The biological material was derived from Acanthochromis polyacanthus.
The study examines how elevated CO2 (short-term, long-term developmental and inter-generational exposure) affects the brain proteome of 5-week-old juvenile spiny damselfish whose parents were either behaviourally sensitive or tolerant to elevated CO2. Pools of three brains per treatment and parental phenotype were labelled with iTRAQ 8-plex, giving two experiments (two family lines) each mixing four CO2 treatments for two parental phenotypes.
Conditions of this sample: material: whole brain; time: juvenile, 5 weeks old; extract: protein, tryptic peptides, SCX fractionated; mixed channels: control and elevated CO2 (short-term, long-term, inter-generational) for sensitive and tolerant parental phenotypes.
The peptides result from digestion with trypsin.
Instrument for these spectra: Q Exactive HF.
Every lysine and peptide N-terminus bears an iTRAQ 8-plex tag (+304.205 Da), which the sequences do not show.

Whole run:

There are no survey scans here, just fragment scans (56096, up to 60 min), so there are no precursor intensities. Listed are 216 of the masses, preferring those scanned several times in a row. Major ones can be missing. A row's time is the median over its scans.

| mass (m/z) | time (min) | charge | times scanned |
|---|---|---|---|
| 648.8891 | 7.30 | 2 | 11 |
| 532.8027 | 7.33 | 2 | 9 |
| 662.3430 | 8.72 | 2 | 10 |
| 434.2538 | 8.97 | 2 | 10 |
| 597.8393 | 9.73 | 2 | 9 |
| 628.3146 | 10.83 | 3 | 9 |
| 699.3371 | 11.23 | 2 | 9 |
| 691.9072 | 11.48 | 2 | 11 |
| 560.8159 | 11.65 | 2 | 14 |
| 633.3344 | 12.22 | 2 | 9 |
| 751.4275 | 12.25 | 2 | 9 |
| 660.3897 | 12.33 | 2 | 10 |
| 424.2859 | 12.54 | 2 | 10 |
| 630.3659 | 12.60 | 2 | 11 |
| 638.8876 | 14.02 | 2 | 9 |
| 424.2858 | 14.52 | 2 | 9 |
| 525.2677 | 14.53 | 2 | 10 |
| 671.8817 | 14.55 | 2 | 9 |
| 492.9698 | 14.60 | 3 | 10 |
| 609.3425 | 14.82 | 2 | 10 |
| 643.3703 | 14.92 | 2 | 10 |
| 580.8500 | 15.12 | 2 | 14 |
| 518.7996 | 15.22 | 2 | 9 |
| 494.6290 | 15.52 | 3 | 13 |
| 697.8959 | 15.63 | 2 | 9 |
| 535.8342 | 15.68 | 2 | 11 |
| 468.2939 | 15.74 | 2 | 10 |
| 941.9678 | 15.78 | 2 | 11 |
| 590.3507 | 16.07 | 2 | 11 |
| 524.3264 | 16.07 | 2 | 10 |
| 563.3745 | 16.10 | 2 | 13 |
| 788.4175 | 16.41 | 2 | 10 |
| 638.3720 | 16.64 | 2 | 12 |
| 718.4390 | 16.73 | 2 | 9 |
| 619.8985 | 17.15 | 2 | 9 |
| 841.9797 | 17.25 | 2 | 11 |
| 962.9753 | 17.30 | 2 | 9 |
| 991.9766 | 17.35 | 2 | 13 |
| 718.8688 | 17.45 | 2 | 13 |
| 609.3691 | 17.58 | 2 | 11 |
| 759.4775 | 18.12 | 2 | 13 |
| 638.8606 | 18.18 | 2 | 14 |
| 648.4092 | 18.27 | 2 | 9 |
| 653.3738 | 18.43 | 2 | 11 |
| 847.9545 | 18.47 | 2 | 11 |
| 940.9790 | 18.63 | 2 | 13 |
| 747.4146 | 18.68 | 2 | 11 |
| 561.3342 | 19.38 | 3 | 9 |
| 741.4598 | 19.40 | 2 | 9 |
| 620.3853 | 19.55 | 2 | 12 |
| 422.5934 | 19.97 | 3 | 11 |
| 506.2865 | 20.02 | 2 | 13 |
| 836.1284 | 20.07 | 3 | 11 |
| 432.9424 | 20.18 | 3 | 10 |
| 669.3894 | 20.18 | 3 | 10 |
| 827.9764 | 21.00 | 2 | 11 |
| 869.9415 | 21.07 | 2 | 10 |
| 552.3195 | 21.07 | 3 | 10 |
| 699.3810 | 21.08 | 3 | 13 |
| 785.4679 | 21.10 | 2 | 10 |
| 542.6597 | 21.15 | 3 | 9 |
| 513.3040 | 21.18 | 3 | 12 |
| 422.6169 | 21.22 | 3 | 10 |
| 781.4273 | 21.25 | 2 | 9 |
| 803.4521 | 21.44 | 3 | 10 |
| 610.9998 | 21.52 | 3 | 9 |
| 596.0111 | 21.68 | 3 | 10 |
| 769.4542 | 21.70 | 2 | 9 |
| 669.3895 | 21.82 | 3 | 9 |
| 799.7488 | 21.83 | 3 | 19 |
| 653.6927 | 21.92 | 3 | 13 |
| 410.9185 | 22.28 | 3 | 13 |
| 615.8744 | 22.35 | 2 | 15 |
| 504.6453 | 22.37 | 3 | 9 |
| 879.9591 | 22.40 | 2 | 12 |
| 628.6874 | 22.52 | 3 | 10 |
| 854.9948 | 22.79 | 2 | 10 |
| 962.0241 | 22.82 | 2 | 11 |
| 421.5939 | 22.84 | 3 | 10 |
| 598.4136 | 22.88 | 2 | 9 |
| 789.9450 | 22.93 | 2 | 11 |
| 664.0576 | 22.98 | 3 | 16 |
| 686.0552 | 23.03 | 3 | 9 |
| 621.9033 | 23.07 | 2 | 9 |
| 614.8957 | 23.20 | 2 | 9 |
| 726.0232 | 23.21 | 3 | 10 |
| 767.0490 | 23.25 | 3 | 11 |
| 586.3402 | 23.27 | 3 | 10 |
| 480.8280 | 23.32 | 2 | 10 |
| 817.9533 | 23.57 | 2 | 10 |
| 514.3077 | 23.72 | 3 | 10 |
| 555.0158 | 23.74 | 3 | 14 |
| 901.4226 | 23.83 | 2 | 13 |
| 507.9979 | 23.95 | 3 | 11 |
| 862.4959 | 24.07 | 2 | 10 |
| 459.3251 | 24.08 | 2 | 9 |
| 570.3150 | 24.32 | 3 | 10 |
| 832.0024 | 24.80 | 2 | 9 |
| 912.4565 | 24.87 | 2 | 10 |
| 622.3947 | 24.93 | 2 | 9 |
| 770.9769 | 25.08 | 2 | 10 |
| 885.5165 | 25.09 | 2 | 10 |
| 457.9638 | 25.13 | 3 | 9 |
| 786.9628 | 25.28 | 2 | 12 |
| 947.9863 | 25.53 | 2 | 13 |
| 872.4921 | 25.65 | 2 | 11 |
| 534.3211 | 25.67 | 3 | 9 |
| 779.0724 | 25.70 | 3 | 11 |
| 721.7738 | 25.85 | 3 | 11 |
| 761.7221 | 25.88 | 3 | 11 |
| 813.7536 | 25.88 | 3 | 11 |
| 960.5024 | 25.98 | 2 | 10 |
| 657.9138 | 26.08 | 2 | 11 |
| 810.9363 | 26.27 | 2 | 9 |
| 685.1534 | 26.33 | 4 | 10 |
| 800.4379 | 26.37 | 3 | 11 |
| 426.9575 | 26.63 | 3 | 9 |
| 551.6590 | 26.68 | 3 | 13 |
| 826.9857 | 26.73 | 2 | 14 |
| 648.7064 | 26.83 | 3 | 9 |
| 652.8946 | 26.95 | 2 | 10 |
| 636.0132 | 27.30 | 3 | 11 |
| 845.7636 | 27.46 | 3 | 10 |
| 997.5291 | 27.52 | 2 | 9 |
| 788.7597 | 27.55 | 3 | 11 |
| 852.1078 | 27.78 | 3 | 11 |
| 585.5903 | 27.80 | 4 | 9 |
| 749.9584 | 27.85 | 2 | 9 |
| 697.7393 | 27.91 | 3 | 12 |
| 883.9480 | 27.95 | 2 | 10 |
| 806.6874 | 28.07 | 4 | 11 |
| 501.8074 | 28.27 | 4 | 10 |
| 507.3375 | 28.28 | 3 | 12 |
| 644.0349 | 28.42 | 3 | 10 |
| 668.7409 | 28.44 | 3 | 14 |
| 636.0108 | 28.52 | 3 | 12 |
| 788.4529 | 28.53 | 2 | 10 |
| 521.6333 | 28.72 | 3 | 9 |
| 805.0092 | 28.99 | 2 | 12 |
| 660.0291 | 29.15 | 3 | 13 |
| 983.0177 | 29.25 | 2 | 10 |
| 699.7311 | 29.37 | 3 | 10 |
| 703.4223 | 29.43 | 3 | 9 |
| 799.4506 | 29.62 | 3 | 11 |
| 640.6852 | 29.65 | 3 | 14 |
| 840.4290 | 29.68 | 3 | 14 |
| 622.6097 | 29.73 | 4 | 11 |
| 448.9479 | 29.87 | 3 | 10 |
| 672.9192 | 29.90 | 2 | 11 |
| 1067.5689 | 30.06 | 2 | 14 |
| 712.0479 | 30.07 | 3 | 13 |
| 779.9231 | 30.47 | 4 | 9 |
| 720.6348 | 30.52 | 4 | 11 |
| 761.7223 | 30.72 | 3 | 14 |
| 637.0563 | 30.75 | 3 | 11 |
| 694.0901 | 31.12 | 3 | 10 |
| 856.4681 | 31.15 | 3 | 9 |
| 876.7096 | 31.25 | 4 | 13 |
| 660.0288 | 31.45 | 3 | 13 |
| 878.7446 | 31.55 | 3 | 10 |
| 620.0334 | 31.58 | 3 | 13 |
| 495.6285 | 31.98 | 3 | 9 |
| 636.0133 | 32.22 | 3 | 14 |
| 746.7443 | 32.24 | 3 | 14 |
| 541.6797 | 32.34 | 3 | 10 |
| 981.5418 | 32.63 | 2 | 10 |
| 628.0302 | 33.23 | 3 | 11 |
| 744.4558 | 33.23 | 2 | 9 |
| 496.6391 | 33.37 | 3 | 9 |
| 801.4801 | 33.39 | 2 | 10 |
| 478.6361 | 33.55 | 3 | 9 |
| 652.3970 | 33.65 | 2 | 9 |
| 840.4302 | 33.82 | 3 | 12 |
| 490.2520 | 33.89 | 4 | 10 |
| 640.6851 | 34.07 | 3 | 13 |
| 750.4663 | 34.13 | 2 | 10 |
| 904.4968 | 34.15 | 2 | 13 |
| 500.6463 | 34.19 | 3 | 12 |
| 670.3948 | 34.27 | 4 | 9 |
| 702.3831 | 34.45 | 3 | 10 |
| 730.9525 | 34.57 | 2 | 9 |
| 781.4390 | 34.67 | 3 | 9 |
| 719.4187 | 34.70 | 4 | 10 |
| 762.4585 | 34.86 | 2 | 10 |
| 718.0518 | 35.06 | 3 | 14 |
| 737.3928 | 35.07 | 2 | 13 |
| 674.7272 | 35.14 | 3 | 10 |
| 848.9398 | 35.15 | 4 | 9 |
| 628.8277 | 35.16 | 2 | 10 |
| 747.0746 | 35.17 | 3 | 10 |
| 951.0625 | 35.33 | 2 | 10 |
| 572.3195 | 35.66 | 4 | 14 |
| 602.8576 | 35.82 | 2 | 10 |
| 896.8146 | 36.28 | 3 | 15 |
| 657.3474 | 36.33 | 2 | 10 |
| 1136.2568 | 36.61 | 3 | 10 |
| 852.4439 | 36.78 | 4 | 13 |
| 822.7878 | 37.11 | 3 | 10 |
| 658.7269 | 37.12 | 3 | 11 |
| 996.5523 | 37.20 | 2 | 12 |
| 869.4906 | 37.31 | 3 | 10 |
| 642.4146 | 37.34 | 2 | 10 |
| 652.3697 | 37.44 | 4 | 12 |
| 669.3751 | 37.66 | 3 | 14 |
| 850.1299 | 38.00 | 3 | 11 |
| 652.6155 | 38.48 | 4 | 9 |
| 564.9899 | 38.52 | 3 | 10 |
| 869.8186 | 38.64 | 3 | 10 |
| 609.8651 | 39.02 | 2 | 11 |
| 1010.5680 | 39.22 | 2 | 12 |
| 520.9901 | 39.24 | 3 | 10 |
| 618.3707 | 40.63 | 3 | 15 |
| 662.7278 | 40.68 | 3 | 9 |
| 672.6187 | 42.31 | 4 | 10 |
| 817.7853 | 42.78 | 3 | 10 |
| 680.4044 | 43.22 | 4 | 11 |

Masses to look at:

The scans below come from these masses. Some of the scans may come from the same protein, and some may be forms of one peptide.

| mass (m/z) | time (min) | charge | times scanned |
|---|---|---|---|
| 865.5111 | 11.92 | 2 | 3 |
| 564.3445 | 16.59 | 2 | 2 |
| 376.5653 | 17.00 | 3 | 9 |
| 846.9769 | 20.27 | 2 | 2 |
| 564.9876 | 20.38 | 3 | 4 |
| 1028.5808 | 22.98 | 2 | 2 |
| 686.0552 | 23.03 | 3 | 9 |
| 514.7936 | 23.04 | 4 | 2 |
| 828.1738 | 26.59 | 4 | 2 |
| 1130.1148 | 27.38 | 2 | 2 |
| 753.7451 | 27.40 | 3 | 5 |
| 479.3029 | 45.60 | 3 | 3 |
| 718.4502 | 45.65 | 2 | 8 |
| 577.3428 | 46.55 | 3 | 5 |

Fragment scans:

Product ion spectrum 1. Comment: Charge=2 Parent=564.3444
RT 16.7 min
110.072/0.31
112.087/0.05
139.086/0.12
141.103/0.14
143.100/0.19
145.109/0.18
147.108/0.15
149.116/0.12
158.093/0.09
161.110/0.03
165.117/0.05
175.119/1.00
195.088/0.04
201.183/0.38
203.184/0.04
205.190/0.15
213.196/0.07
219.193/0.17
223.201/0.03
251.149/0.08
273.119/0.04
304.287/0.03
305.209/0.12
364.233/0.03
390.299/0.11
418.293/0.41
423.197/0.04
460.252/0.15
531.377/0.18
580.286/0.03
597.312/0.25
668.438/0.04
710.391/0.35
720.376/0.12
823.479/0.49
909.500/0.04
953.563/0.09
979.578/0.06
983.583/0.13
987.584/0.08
Fragment ions:
175.12  y1 +R
460.25  y4 +GLD
597.31  y5 +H
710.39  y6 +L
418.29  b1 +I
531.38  b2 +L
668.44  b3 +H
953.56  b6 +GLD
158.09  y1-NH3
273.12  y2-NH3
580.29  y5-NH3
390.30  a1
195.09  int HG
251.15  int LH
423.20  int HGLD
110.07  H immonium
112.09  R-NH3 immonium
305.21  intact tag
Proposed peptide: ILHGLDR, probability 0.90

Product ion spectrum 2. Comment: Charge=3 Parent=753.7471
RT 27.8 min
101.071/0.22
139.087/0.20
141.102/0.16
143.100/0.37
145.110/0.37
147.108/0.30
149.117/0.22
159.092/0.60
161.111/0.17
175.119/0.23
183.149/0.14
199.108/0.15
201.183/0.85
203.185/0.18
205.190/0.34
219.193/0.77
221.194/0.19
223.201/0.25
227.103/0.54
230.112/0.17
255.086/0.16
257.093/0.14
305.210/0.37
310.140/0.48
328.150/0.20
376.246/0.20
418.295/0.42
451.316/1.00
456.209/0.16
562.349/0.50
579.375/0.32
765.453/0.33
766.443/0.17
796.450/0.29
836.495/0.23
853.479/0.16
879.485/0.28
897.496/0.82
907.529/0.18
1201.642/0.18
Fragment ions:
451.32  y1 +K
579.38  y2 +Q
765.45  y3 +W
836.50  y4 +A
907.53  y5 +A
418.30  b1 +L
562.35  b3 +GS
796.45  b5 +SF
897.50  b6 +T
879.49  b6-H2O
310.14  int TPE-H2O
328.15  int TPE
456.21  int PETQ
101.07  Q immonium
159.09  W immonium
305.21  intact tag
Proposed peptide: LGSSFTPETQAAWQK, probability 0.99

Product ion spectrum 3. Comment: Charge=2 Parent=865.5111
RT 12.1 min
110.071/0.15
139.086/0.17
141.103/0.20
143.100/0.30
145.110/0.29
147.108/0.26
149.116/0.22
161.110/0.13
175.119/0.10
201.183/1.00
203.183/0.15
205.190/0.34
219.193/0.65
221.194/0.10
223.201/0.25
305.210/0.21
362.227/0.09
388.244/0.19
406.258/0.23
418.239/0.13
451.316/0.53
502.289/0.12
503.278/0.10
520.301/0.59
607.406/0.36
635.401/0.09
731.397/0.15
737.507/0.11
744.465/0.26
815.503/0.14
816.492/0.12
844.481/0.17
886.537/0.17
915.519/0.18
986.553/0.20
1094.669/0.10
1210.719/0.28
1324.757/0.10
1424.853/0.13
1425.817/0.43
Fragment ions:
451.32  y1 +K
607.41  y3 +GV
744.47  y4 +H
815.50  y5 +A
886.54  y6 +A
1210.72  y9 +PNI
1324.76  y10 +N
406.26  b1 +T
520.30  b2 +N
731.40  b4 +PN
844.48  b5 +I
915.52  b6 +A
986.55  b7 +A
502.29  b2-H2O
503.28  b2-NH3
110.07  H immonium
305.21  intact tag
Proposed peptide: TNPNIAAHGVK, probability 0.99

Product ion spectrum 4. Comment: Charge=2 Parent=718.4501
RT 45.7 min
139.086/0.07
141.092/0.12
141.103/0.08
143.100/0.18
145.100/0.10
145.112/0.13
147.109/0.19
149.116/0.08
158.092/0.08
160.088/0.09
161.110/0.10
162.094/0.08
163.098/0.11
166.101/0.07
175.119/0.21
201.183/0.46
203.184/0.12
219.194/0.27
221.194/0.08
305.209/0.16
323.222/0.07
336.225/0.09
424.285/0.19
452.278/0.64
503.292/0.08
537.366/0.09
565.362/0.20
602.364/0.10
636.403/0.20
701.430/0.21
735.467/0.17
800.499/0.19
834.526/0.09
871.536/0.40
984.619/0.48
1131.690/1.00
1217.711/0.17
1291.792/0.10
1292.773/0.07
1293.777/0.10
Fragment ions:
175.12  y1 +R
503.29  y5
602.36  y6 +V
701.43  y7 +V
800.50  y8 +V
871.54  y9 +A
984.62  y10 +L
452.28  b1 +F
565.36  b2 +L
636.40  b3 +A
735.47  b4 +V
834.53  b5 +V
158.09  y1-NH3
424.29  a1
537.37  a2
Proposed peptide: FLAVVVSALGR, probability 0.99

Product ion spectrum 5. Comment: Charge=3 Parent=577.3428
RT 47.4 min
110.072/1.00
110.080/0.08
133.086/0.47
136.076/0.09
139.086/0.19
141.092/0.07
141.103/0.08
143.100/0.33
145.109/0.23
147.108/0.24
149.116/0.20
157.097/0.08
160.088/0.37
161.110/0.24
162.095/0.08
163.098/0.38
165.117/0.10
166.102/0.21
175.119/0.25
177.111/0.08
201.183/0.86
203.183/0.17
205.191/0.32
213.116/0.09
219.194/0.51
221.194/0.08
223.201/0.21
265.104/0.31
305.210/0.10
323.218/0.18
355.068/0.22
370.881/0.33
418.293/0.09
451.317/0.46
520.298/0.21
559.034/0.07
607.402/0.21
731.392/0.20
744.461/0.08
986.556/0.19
Same neutral mass as scan 3, in a different charge state, but 35 min later. Recurring here: that scan's b2, b4, b7, y1, y3 and y4.
Fragment ions:
451.32  y1 +K
607.40  y3 +GV
744.46  y4 +H
520.30  b2 +TN
731.39  b4 +PN
986.56  b7 +IAA
110.07  H immonium
305.21  intact tag
Proposed peptide: TNPNIAAHGVK, probability 0.99

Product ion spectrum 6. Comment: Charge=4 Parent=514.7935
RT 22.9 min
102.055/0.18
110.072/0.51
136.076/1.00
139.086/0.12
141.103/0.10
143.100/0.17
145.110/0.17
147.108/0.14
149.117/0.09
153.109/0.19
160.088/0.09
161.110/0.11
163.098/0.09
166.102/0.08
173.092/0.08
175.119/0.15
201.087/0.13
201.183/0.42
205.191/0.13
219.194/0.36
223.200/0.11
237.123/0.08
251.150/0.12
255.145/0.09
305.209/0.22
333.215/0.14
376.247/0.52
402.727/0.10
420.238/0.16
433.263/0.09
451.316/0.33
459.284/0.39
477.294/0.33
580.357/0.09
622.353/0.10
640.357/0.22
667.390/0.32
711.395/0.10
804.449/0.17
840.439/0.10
Fragment ions:
451.32  y1 +K
580.36  y2 +E
667.39  y3 +S
804.45  y4 +H
402.73  y4++
376.25  b1 +A
477.29  b2 +T
640.36  b3 +Y
711.40  b4 +A
840.44  b5 +E
459.28  b2-H2O
622.35  b3-H2O
173.09  int AE-CO
201.09  int AE
251.15  int LH
102.06  E immonium
110.07  H immonium
136.08  Y immonium
305.21  intact tag
Proposed peptide: ATYAELSVLHSEK, probability 0.99

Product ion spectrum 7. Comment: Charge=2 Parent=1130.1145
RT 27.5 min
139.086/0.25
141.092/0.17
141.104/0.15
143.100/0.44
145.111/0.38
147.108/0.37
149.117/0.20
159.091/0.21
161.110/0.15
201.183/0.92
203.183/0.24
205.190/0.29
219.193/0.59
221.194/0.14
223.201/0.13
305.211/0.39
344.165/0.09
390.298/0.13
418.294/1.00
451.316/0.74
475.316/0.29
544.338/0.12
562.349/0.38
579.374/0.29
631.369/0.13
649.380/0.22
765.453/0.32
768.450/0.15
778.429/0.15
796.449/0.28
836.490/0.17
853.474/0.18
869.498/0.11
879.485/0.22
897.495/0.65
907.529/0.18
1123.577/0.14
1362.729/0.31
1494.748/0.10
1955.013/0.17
The same neutral mass as scan 2, in a different charge state and at about the same time. The peaks in common include scan 2's b3, b5, b6, y1, y2, y3, y4 and y5.
Fragment ions:
451.32  y1 +K
579.37  y2 +Q
765.45  y3 +W
836.49  y4 +A
907.53  y5 +A
1362.73  y9
418.29  b1 +L
475.32  b2 +G
562.35  b3 +S
649.38  b4 +S
796.45  b5 +F
897.50  b6 +T
544.34  b3-H2O
631.37  b4-H2O
778.43  b5-H2O
879.49  b6-H2O
390.30  a1
768.45  a5
869.50  a6
159.09  W immonium
305.21  intact tag
Proposed peptide: LGSSFTPETQAAWQK, probability 0.99

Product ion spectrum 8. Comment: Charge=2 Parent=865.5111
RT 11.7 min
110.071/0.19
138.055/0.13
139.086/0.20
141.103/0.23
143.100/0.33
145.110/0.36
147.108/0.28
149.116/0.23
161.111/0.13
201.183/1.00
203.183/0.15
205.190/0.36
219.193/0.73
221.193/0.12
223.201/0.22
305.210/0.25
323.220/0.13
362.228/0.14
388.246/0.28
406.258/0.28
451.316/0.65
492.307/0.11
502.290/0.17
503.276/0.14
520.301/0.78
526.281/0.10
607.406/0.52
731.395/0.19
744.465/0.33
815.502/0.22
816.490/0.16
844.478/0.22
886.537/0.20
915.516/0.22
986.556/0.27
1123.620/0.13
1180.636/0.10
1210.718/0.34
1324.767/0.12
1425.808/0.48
Same precursor as scan 3 and at about the same time. The peaks in common include scan 3's b7, y1, y3, y4, y5, y6, y9 and y10.
Fragment ions:
451.32  y1 +K
607.41  y3 +GV
744.47  y4 +H
815.50  y5 +A
886.54  y6 +A
1210.72  y9 +PNI
1324.77  y10 +N
406.26  b1 +T
520.30  b2 +N
731.40  b4 +PN
844.48  b5 +I
915.52  b6 +A
986.56  b7 +A
1123.62  b8 +H
1180.64  b9 +G
502.29  b2-H2O
503.28  b2-NH3
492.31  a2
816.49  a5
110.07  H immonium
305.21  intact tag
Proposed peptide: TNPNIAAHGVK, probability 0.99

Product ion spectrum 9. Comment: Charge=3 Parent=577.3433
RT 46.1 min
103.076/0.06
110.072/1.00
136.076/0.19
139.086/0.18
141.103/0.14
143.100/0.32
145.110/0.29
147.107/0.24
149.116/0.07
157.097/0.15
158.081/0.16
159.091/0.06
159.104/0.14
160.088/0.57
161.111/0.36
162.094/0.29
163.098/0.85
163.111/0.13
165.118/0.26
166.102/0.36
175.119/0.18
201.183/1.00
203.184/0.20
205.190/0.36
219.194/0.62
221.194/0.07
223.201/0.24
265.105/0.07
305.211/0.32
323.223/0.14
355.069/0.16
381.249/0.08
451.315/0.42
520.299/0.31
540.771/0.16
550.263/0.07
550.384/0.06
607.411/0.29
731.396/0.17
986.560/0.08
Same neutral mass as scan 3, at another charge, but 34 min later. The peaks in common include scan 3's b2, b4, b7, y1 and y3.
Fragment ions:
451.32  y1 +K
550.38  y2 +V
607.41  y3 +G
520.30  b2 +TN
731.40  b4 +PN
986.56  b7 +IAA
110.07  H immonium
305.21  intact tag
Proposed peptide: TNPNIAAHGVK, probability 0.99

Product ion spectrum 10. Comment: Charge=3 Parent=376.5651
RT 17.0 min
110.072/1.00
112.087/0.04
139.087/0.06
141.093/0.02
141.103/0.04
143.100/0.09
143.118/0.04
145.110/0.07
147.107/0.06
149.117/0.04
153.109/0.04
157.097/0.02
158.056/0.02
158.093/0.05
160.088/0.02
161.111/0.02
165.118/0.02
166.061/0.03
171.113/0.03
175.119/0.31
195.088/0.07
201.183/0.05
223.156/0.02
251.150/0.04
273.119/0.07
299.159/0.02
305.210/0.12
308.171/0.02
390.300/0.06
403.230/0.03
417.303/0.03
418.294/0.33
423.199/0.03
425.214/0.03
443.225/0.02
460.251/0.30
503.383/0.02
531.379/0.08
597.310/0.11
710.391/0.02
Same neutral mass as scan 1, in a different charge state and at about the same time. Shared peaks include scan 1's b1, b2, y1, y4, y5 and y6.
Fragment ions:
175.12  y1 +R
403.23  y3 +LD
460.25  y4 +G
597.31  y5 +H
299.16  y5++
710.39  y6 +L
418.29  b1 +I
531.38  b2 +L
158.09  y1-NH3
273.12  y2-NH3
443.23  y4-NH3
390.30  a1
503.38  a2
143.12  int GL-CO
171.11  int GL
195.09  int HG
223.16  int LH-CO
251.15  int LH
308.17  int LHG
423.20  int HGLD
110.07  H immonium
112.09  R-NH3 immonium
305.21  intact tag
Proposed peptide: ILHGLDR, probability 0.99

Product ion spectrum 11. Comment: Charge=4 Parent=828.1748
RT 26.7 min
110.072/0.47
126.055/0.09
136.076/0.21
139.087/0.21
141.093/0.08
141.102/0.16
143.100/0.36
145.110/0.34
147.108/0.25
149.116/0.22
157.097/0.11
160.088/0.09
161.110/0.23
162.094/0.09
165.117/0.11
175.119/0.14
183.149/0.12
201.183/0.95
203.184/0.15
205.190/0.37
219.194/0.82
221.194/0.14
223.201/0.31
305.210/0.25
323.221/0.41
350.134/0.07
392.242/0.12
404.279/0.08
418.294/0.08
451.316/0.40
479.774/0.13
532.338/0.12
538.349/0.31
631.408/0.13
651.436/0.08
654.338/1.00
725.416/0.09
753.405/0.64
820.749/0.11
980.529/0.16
Fragment ions: nothing assigned
Proposed peptide: no confident match

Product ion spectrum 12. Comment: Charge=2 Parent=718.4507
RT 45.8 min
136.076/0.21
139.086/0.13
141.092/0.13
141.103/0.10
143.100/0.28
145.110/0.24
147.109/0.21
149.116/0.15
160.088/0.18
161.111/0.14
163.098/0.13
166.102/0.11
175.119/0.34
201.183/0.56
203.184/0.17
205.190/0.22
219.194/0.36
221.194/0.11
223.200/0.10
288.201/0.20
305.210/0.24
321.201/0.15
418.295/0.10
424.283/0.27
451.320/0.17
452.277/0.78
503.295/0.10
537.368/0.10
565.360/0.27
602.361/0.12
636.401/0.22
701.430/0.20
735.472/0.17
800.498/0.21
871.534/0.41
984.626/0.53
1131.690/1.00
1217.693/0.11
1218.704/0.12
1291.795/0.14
The same precursor as scan 4 and at about the same time. Shared peaks include scan 4's b4, y1, y5, y6, y7, y8, y9 and y10.
Fragment ions:
175.12  y1 +R
503.30  y5
602.36  y6 +V
701.43  y7 +V
800.50  y8 +V
871.53  y9 +A
984.63  y10 +L
452.28  b1 +F
565.36  b2 +L
636.40  b3 +A
735.47  b4 +V
424.28  a1
537.37  a2
305.21  intact tag
Proposed peptide: FLAVVVSALGR, probability 0.99

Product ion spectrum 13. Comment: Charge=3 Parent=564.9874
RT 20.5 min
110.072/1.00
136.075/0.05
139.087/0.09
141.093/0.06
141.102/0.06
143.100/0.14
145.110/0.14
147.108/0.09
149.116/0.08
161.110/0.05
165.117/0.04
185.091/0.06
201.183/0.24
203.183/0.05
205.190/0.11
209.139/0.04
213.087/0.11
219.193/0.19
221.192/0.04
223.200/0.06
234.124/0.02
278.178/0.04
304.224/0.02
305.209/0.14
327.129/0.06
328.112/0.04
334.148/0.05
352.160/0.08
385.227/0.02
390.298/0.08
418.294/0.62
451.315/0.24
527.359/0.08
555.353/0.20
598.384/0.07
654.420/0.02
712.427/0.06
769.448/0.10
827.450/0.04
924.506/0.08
Fragment ions:
451.32  y1 +K
598.38  y2 +F
712.43  y3 +N
827.45  y4 +D
924.51  y5 +P
418.29  b1 +L
555.35  b2 +H
278.18  b2++
654.42  b3 +V
769.45  b4 +D
385.23  b4++
390.30  a1
527.36  a2
185.09  int DP-CO
213.09  int DP
327.13  int PDN
328.11  int DPD
352.16  int HVD
110.07  H immonium
305.21  intact tag
Proposed peptide: LHVDPDNFK, probability 0.99

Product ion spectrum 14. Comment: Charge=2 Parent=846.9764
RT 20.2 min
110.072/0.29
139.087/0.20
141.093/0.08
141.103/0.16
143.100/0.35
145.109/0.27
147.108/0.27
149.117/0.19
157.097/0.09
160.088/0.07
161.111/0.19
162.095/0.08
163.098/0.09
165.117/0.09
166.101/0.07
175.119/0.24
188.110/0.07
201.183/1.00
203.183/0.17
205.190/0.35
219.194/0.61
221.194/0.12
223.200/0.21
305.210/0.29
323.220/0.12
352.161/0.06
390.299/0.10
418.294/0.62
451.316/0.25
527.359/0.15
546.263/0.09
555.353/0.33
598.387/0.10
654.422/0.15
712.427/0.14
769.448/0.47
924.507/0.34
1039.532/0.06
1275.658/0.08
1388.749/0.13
Same neutral mass as scan 13, in a different charge state and at about the same time. Recurring here: scan 13's b1, b2, b3, b4, y1, y2, y3 and y5.
Fragment ions:
451.32  y1 +K
598.39  y2 +F
712.43  y3 +N
924.51  y5 +PD
1039.53  y6 +D
1275.66  y8 +HV
418.29  b1 +L
555.35  b2 +H
654.42  b3 +V
769.45  b4 +D
390.30  a1
527.36  a2
352.16  int HVD
110.07  H immonium
305.21  intact tag
Proposed peptide: LHVDPDNFK, probability 0.99

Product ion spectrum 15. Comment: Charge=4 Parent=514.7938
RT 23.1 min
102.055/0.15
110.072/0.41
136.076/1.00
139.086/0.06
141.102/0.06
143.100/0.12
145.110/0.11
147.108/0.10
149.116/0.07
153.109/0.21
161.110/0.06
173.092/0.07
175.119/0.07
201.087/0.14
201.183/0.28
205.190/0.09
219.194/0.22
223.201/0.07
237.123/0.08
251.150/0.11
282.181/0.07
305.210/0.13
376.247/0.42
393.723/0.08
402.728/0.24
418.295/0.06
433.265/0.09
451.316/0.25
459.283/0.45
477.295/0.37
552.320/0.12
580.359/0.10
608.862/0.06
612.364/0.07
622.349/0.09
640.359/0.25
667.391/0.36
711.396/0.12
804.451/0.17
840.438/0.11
Same precursor as scan 6 and at about the same time. Recurring here: scan 6's b3, b4, b5, y1, y2, y3, y4 and y4++.
Fragment ions:
451.32  y1 +K
580.36  y2 +E
667.39  y3 +S
804.45  y4 +H
402.73  y4++
552.32  y7++ +SVL
608.86  y8++ +L
376.25  b1 +A
477.30  b2 +T
640.36  b3 +Y
711.40  b4 +A
840.44  b5 +E
393.72  y4-H2O++
459.28  b2-H2O
622.35  b3-H2O
612.36  a3
173.09  int AE-CO
201.09  int AE
251.15  int LH
102.06  E immonium
110.07  H immonium
136.08  Y immonium
305.21  intact tag
Proposed peptide: ATYAELSVLHSEK, probability 0.99

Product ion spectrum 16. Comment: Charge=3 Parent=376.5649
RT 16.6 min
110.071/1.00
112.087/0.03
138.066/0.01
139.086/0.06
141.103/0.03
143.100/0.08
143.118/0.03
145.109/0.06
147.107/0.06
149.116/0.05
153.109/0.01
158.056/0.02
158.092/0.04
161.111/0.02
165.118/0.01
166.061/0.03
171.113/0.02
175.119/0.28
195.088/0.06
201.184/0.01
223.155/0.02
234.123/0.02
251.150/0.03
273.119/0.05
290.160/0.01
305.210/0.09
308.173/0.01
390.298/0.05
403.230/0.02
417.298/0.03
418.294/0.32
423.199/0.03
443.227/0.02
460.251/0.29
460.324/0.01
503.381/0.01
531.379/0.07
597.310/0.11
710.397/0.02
The same precursor as scan 10 and at about the same time. The peaks in common include scan 10's b1, b2, y1, y3, y4, y5 and y6.
Fragment ions:
175.12  y1 +R
403.23  y3 +LD
460.25  y4 +G
597.31  y5 +H
710.40  y6 +L
418.29  b1 +I
531.38  b2 +L
158.09  y1-NH3
273.12  y2-NH3
443.23  y4-NH3
390.30  a1
503.38  a2
143.12  int GL-CO
171.11  int GL
195.09  int HG
223.16  int LH-CO
251.15  int LH
308.17  int LHG
423.20  int HGLD
110.07  H immonium
112.09  R-NH3 immonium
305.21  intact tag
Proposed peptide: ILHGLDR, probability 0.99

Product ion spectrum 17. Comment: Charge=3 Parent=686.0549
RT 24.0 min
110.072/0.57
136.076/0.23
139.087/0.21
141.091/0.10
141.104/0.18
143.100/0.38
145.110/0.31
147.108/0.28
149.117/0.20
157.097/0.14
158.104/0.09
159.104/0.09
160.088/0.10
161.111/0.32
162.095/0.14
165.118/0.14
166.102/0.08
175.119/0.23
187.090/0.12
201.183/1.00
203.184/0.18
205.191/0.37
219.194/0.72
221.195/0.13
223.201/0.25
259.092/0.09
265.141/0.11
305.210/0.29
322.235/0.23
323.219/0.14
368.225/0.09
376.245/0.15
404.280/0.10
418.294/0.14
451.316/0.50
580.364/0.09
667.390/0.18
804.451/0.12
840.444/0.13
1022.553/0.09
Same neutral mass as scan 6, in a different charge state. Shared peaks include that scan's b1, b5, y1, y2, y3 and y4.
Fragment ions:
451.32  y1 +K
580.36  y2 +E
667.39  y3 +S
804.45  y4 +H
376.25  b1 +A
840.44  b5
1022.55  b7-H2O
110.07  H immonium
136.08  Y immonium
305.21  intact tag
Proposed peptide: ATYAELSVLHSEK, probability 0.99

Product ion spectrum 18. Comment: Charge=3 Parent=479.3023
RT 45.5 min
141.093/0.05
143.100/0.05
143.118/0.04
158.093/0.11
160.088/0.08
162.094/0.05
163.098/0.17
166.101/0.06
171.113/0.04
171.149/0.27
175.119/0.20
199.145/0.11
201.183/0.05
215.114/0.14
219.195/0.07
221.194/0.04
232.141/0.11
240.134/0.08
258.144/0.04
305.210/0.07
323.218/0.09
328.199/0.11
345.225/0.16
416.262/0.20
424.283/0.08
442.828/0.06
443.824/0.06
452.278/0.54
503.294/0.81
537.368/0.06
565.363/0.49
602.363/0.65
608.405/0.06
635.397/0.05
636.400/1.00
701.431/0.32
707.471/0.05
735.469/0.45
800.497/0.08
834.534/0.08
Same neutral mass as scan 4, at another charge and at about the same time. The peaks in common include scan 4's b3, b4, b5, y1, y5, y6, y7 and y8.
Fragment ions:
175.12  y1 +R
232.14  y2 +G
345.23  y3 +L
416.26  y4 +A
503.29  y5 +S
602.36  y6 +V
701.43  y7 +V
800.50  y8 +V
452.28  b1 +F
565.36  b2 +L
636.40  b3 +A
735.47  b4 +V
834.53  b5 +V
158.09  y1-NH3
215.11  y2-NH3
328.20  y3-NH3
424.28  a1
537.37  a2
608.41  a3
707.47  a4
143.12  int AV-CO
171.11  int AV
171.15  int VV-CO
199.15  int VV
240.13  int VSA-H2O
258.14  int VSA
Proposed peptide: FLAVVVSALGR, probability 0.99

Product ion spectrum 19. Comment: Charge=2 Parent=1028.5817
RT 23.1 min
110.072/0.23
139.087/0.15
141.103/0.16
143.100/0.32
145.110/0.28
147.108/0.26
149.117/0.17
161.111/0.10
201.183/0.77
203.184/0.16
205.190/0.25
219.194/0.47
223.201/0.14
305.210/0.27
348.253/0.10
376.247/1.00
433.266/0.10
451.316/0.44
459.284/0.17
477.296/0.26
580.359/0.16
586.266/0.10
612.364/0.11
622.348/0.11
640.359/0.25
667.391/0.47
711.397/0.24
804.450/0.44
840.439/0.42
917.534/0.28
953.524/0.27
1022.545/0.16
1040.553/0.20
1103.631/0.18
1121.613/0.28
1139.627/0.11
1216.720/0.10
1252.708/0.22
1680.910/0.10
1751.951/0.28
Same neutral mass as scan 15, at another charge and at about the same time. Shared peaks include scan 15's b2, b3, b4, b5, y1, y2, y3 and y4.
Fragment ions:
451.32  y1 +K
580.36  y2 +E
667.39  y3 +S
804.45  y4 +H
917.53  y5 +L
1103.63  y7 +SV
1216.72  y8 +L
1680.91  y12
376.25  b1 +A
477.30  b2 +T
640.36  b3 +Y
711.40  b4 +A
840.44  b5 +E
953.52  b6 +L
1040.55  b7 +S
1139.63  b8 +V
1252.71  b9 +L
459.28  b2-H2O
622.35  b3-H2O
1022.55  b7-H2O
1121.61  b8-H2O
348.25  a1
612.36  a3
110.07  H immonium
305.21  intact tag
Proposed peptide: ATYAELSVLHSEK, probability 0.99

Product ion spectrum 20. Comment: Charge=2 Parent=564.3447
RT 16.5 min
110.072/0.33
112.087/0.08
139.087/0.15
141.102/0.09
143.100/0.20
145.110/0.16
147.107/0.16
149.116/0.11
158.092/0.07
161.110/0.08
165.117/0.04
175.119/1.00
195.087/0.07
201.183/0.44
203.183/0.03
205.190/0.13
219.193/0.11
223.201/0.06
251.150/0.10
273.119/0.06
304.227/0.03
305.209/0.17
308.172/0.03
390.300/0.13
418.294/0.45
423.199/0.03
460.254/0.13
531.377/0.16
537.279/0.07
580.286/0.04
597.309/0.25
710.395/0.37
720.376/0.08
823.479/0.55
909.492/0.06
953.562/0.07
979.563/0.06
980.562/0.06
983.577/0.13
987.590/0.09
Same precursor as scan 1 and at about the same time. Shared peaks include that scan's b1, b2, b6, y1, y4, y5 and y6.
Fragment ions:
175.12  y1 +R
460.25  y4 +GLD
597.31  y5 +H
710.40  y6 +L
418.29  b1 +I
531.38  b2 +L
953.56  b6
158.09  y1-NH3
273.12  y2-NH3
580.29  y5-NH3
390.30  a1
195.09  int HG
251.15  int LH
308.17  int LHG
423.20  int HGLD
110.07  H immonium
112.09  R-NH3 immonium
Proposed peptide: ILHGLDR, probability 0.90

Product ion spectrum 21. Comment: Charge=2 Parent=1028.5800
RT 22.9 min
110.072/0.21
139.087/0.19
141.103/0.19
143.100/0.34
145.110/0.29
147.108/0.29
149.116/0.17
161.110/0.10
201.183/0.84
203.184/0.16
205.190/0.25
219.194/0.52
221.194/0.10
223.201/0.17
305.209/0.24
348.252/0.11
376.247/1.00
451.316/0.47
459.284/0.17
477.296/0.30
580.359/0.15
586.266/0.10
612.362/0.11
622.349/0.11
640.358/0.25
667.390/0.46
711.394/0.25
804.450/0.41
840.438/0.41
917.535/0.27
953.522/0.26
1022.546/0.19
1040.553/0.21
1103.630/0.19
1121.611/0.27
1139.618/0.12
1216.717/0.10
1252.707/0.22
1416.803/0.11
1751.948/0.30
Same neutral mass as scan 6, in a different charge state and at about the same time. Recurring here: scan 6's b2, b3, b4, b5, y1, y2, y3 and y4.
Fragment ions:
451.32  y1 +K
580.36  y2 +E
667.39  y3 +S
804.45  y4 +H
917.54  y5 +L
1103.63  y7 +SV
1216.72  y8 +L
1416.80  y10 +AE
376.25  b1 +A
477.30  b2 +T
640.36  b3 +Y
711.39  b4 +A
840.44  b5 +E
953.52  b6 +L
1040.55  b7 +S
1139.62  b8 +V
1252.71  b9 +L
459.28  b2-H2O
622.35  b3-H2O
1022.55  b7-H2O
1121.61  b8-H2O
348.25  a1
612.36  a3
110.07  H immonium
305.21  intact tag
Proposed peptide: ATYAELSVLHSEK, probability 0.99

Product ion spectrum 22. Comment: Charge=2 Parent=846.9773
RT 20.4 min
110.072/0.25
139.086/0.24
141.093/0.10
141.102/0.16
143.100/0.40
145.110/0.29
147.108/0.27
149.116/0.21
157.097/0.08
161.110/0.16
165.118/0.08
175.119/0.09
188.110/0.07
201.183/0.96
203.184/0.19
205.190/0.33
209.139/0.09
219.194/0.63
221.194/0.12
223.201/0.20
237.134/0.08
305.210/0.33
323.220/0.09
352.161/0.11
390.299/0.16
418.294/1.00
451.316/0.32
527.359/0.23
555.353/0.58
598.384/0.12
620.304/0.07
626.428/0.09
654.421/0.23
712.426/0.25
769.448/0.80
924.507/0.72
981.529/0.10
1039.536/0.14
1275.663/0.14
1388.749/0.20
Same neutral mass as scan 13, at another charge and at about the same time. The peaks in common include that scan's b1, b2, b3, b4, y1, y2, y3 and y5.
Fragment ions:
451.32  y1 +K
598.38  y2 +F
712.43  y3 +N
924.51  y5 +PD
1039.54  y6 +D
1275.66  y8 +HV
418.29  b1 +L
555.35  b2 +H
654.42  b3 +V
769.45  b4 +D
981.53  b6 +PD
390.30  a1
527.36  a2
626.43  a3
209.14  int HV-CO
237.13  int HV
352.16  int HVD
110.07  H immonium
305.21  intact tag
Proposed peptide: LHVDPDNFK, probability 0.99

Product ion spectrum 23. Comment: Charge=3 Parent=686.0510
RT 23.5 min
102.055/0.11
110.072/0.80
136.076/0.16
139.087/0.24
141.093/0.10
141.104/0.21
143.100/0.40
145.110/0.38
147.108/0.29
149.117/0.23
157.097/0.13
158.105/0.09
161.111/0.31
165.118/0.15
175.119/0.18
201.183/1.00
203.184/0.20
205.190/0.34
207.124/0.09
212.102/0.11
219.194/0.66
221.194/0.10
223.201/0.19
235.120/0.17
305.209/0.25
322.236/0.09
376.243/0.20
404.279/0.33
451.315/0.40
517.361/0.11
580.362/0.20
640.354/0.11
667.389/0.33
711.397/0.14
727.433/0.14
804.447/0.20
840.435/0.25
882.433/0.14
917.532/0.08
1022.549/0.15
The same precursor as scan 17. The peaks in common include that scan's b1, b5, y1, y2, y3 and y4.
Fragment ions:
451.32  y1 +K
580.36  y2 +E
667.39  y3 +S
804.45  y4 +H
917.53  y5 +L
376.24  b1 +A
640.35  b3 +TY
711.40  b4 +A
840.44  b5 +E
1022.55  b7-H2O
102.06  E immonium
110.07  H immonium
136.08  Y immonium
305.21  intact tag
Proposed peptide: ATYAELSVLHSEK, probability 0.90

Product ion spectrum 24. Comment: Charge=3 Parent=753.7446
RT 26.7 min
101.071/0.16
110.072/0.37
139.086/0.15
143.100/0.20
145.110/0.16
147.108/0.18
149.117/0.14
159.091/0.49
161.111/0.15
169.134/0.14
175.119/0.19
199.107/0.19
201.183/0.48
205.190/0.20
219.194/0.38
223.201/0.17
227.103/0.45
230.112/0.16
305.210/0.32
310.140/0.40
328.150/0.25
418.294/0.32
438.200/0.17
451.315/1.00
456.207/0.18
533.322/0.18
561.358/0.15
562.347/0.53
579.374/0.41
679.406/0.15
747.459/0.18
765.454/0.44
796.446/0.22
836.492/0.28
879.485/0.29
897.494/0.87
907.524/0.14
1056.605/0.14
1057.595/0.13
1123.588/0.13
The same neutral mass as scan 7, at another charge. Shared peaks include scan 7's b3, b5, b6, y1, y2, y3, y4 and y5.
Fragment ions:
451.32  y1 +K
579.37  y2 +Q
765.45  y3 +W
836.49  y4 +A
907.52  y5 +A
418.29  b1 +L
562.35  b3 +GS
796.45  b5 +SF
897.49  b6 +T
1123.59  b8 +PE
879.49  b6-H2O
199.11  int TP
227.10  int PE
230.11  int TQ
310.14  int TPE-H2O
328.15  int TPE
456.21  int PETQ
101.07  Q immonium
159.09  W immonium
305.21  intact tag
Proposed peptide: LGSSFTPETQAAWQK, probability 0.99

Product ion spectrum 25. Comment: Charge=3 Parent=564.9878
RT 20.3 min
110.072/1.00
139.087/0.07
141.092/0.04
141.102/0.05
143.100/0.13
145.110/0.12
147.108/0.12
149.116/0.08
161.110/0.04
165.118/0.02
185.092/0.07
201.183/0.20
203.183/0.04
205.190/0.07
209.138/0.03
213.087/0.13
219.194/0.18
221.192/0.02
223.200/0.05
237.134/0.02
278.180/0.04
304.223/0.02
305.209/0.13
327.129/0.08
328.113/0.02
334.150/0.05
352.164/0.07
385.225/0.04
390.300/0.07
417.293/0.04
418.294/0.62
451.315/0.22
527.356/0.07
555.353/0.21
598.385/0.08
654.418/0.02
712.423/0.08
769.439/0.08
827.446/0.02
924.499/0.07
Same precursor as scan 13 and at about the same time. Recurring here: scan 13's b3, b4, b4++, y1, y2, y3, y4 and y5.
Fragment ions:
451.32  y1 +K
598.39  y2 +F
712.42  y3 +N
827.45  y4 +D
924.50  y5 +P
418.29  b1 +L
555.35  b2 +H
278.18  b2++
654.42  b3 +V
769.44  b4 +D
385.23  b4++
390.30  a1
527.36  a2
185.09  int DP-CO
209.14  int HV-CO
213.09  int DP
237.13  int HV
327.13  int PDN
328.11  int DPD
110.07  H immonium
305.21  intact tag
Proposed peptide: LHVDPDNFK, probability 0.99

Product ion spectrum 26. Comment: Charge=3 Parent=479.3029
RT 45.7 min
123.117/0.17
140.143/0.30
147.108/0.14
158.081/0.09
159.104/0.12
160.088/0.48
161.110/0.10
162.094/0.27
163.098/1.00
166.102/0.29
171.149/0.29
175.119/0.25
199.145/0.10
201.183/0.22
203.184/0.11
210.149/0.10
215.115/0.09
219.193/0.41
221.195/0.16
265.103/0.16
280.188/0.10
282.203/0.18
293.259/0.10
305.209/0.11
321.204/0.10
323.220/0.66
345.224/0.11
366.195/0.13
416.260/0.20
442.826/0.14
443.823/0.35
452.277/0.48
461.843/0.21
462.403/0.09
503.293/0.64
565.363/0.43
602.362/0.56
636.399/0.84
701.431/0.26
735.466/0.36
The same neutral mass as scan 12, in a different charge state and at about the same time. Shared peaks include that scan's b1, b2, b3, b4, y1, y5, y6 and y7.
Fragment ions:
175.12  y1 +R
345.22  y3 +LG
416.26  y4 +A
503.29  y5 +S
602.36  y6 +V
701.43  y7 +V
452.28  b1 +F
565.36  b2 +L
636.40  b3 +A
735.47  b4 +V
215.12  y2-NH3
Proposed peptide: FLAVVVSALGR, probability 0.99

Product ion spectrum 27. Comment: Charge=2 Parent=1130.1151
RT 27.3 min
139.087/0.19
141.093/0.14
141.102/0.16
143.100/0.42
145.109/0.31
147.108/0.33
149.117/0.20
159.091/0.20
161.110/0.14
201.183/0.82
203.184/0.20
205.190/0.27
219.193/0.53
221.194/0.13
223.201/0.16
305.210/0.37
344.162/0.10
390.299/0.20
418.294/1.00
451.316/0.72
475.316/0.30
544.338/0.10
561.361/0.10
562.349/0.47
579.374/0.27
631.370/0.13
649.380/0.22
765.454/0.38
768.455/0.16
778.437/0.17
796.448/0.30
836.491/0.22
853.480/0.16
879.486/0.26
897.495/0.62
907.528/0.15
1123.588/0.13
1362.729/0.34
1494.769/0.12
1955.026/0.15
Same precursor as scan 7 and at about the same time. Recurring here: that scan's b5, b6, y1, y2, y3, y4, y5 and y9.
Fragment ions:
451.32  y1 +K
579.37  y2 +Q
765.45  y3 +W
836.49  y4 +A
907.53  y5 +A
1362.73  y9
418.29  b1 +L
475.32  b2 +G
562.35  b3 +S
649.38  b4 +S
796.45  b5 +F
897.50  b6 +T
1123.59  b8 +PE
1494.77  b12
561.36  y2-H2O
544.34  b3-H2O
631.37  b4-H2O
778.44  b5-H2O
879.49  b6-H2O
390.30  a1
768.46  a5
159.09  W immonium
305.21  intact tag
Proposed peptide: LGSSFTPETQAAWQK, probability 0.99

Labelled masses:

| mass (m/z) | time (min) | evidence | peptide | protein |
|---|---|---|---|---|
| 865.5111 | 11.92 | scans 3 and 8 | TNPNIAAHGVK | Hemoglobin beta embryonic-2 (A0A3Q1EXF3) (or a close relative) |
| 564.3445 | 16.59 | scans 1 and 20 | ILHGLDR | Hemoglobin beta embryonic-2 (A0A3Q1EXF3) (or a close relative) |
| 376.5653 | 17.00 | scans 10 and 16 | ILHGLDR | Hemoglobin beta embryonic-2 (A0A3Q1EXF3) (or a close relative) |
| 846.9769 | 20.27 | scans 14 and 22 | LHVDPDNFK | Hemoglobin beta embryonic-2 (A0A3Q1EXF3) (or a close relative) |
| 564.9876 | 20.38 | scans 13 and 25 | LHVDPDNFK | Hemoglobin beta embryonic-2 (A0A3Q1EXF3) (or a close relative) |
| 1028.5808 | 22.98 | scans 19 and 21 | ATYAELSVLHSEK | Hemoglobin beta embryonic-2 (A0A3Q1EXF3) (or a close relative) |
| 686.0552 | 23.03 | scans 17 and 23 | ATYAELSVLHSEK | Hemoglobin beta embryonic-2 (A0A3Q1EXF3) (or a close relative) |
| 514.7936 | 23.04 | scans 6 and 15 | ATYAELSVLHSEK | Hemoglobin beta embryonic-2 (A0A3Q1EXF3) (or a close relative) |
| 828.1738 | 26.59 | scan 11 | unlabelled | - |
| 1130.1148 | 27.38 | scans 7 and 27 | LGSSFTPETQAAWQK | Hemoglobin beta embryonic-2 (A0A3Q1EXF3) (or a close relative) |
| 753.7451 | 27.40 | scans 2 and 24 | LGSSFTPETQAAWQK | Hemoglobin beta embryonic-2 (A0A3Q1EXF3) (or a close relative) |
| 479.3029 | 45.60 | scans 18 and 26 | FLAVVVSALGR | Hemoglobin beta embryonic-2 (A0A3Q1EXF3) (or a close relative) |
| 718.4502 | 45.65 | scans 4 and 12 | FLAVVVSALGR | Hemoglobin beta embryonic-2 (A0A3Q1EXF3) (or a close relative) |
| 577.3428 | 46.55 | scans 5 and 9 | TNPNIAAHGVK | Hemoglobin beta embryonic-2 (A0A3Q1EXF3) (or a close relative) |

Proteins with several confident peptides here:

- Scans 1, 2, 3, 4, 5, 6, 7, 8, 9, 10, 12, 13, 14, 15, 16, 17, 18, 19, 20, 21, 22, 23, 24, 25, 26 and 27: 6 peptides of Hemoglobin beta embryonic-2 (A0A3Q1EXF3). These scans cover residues 57-74, 84-105 and 119-144 of its 147 residues.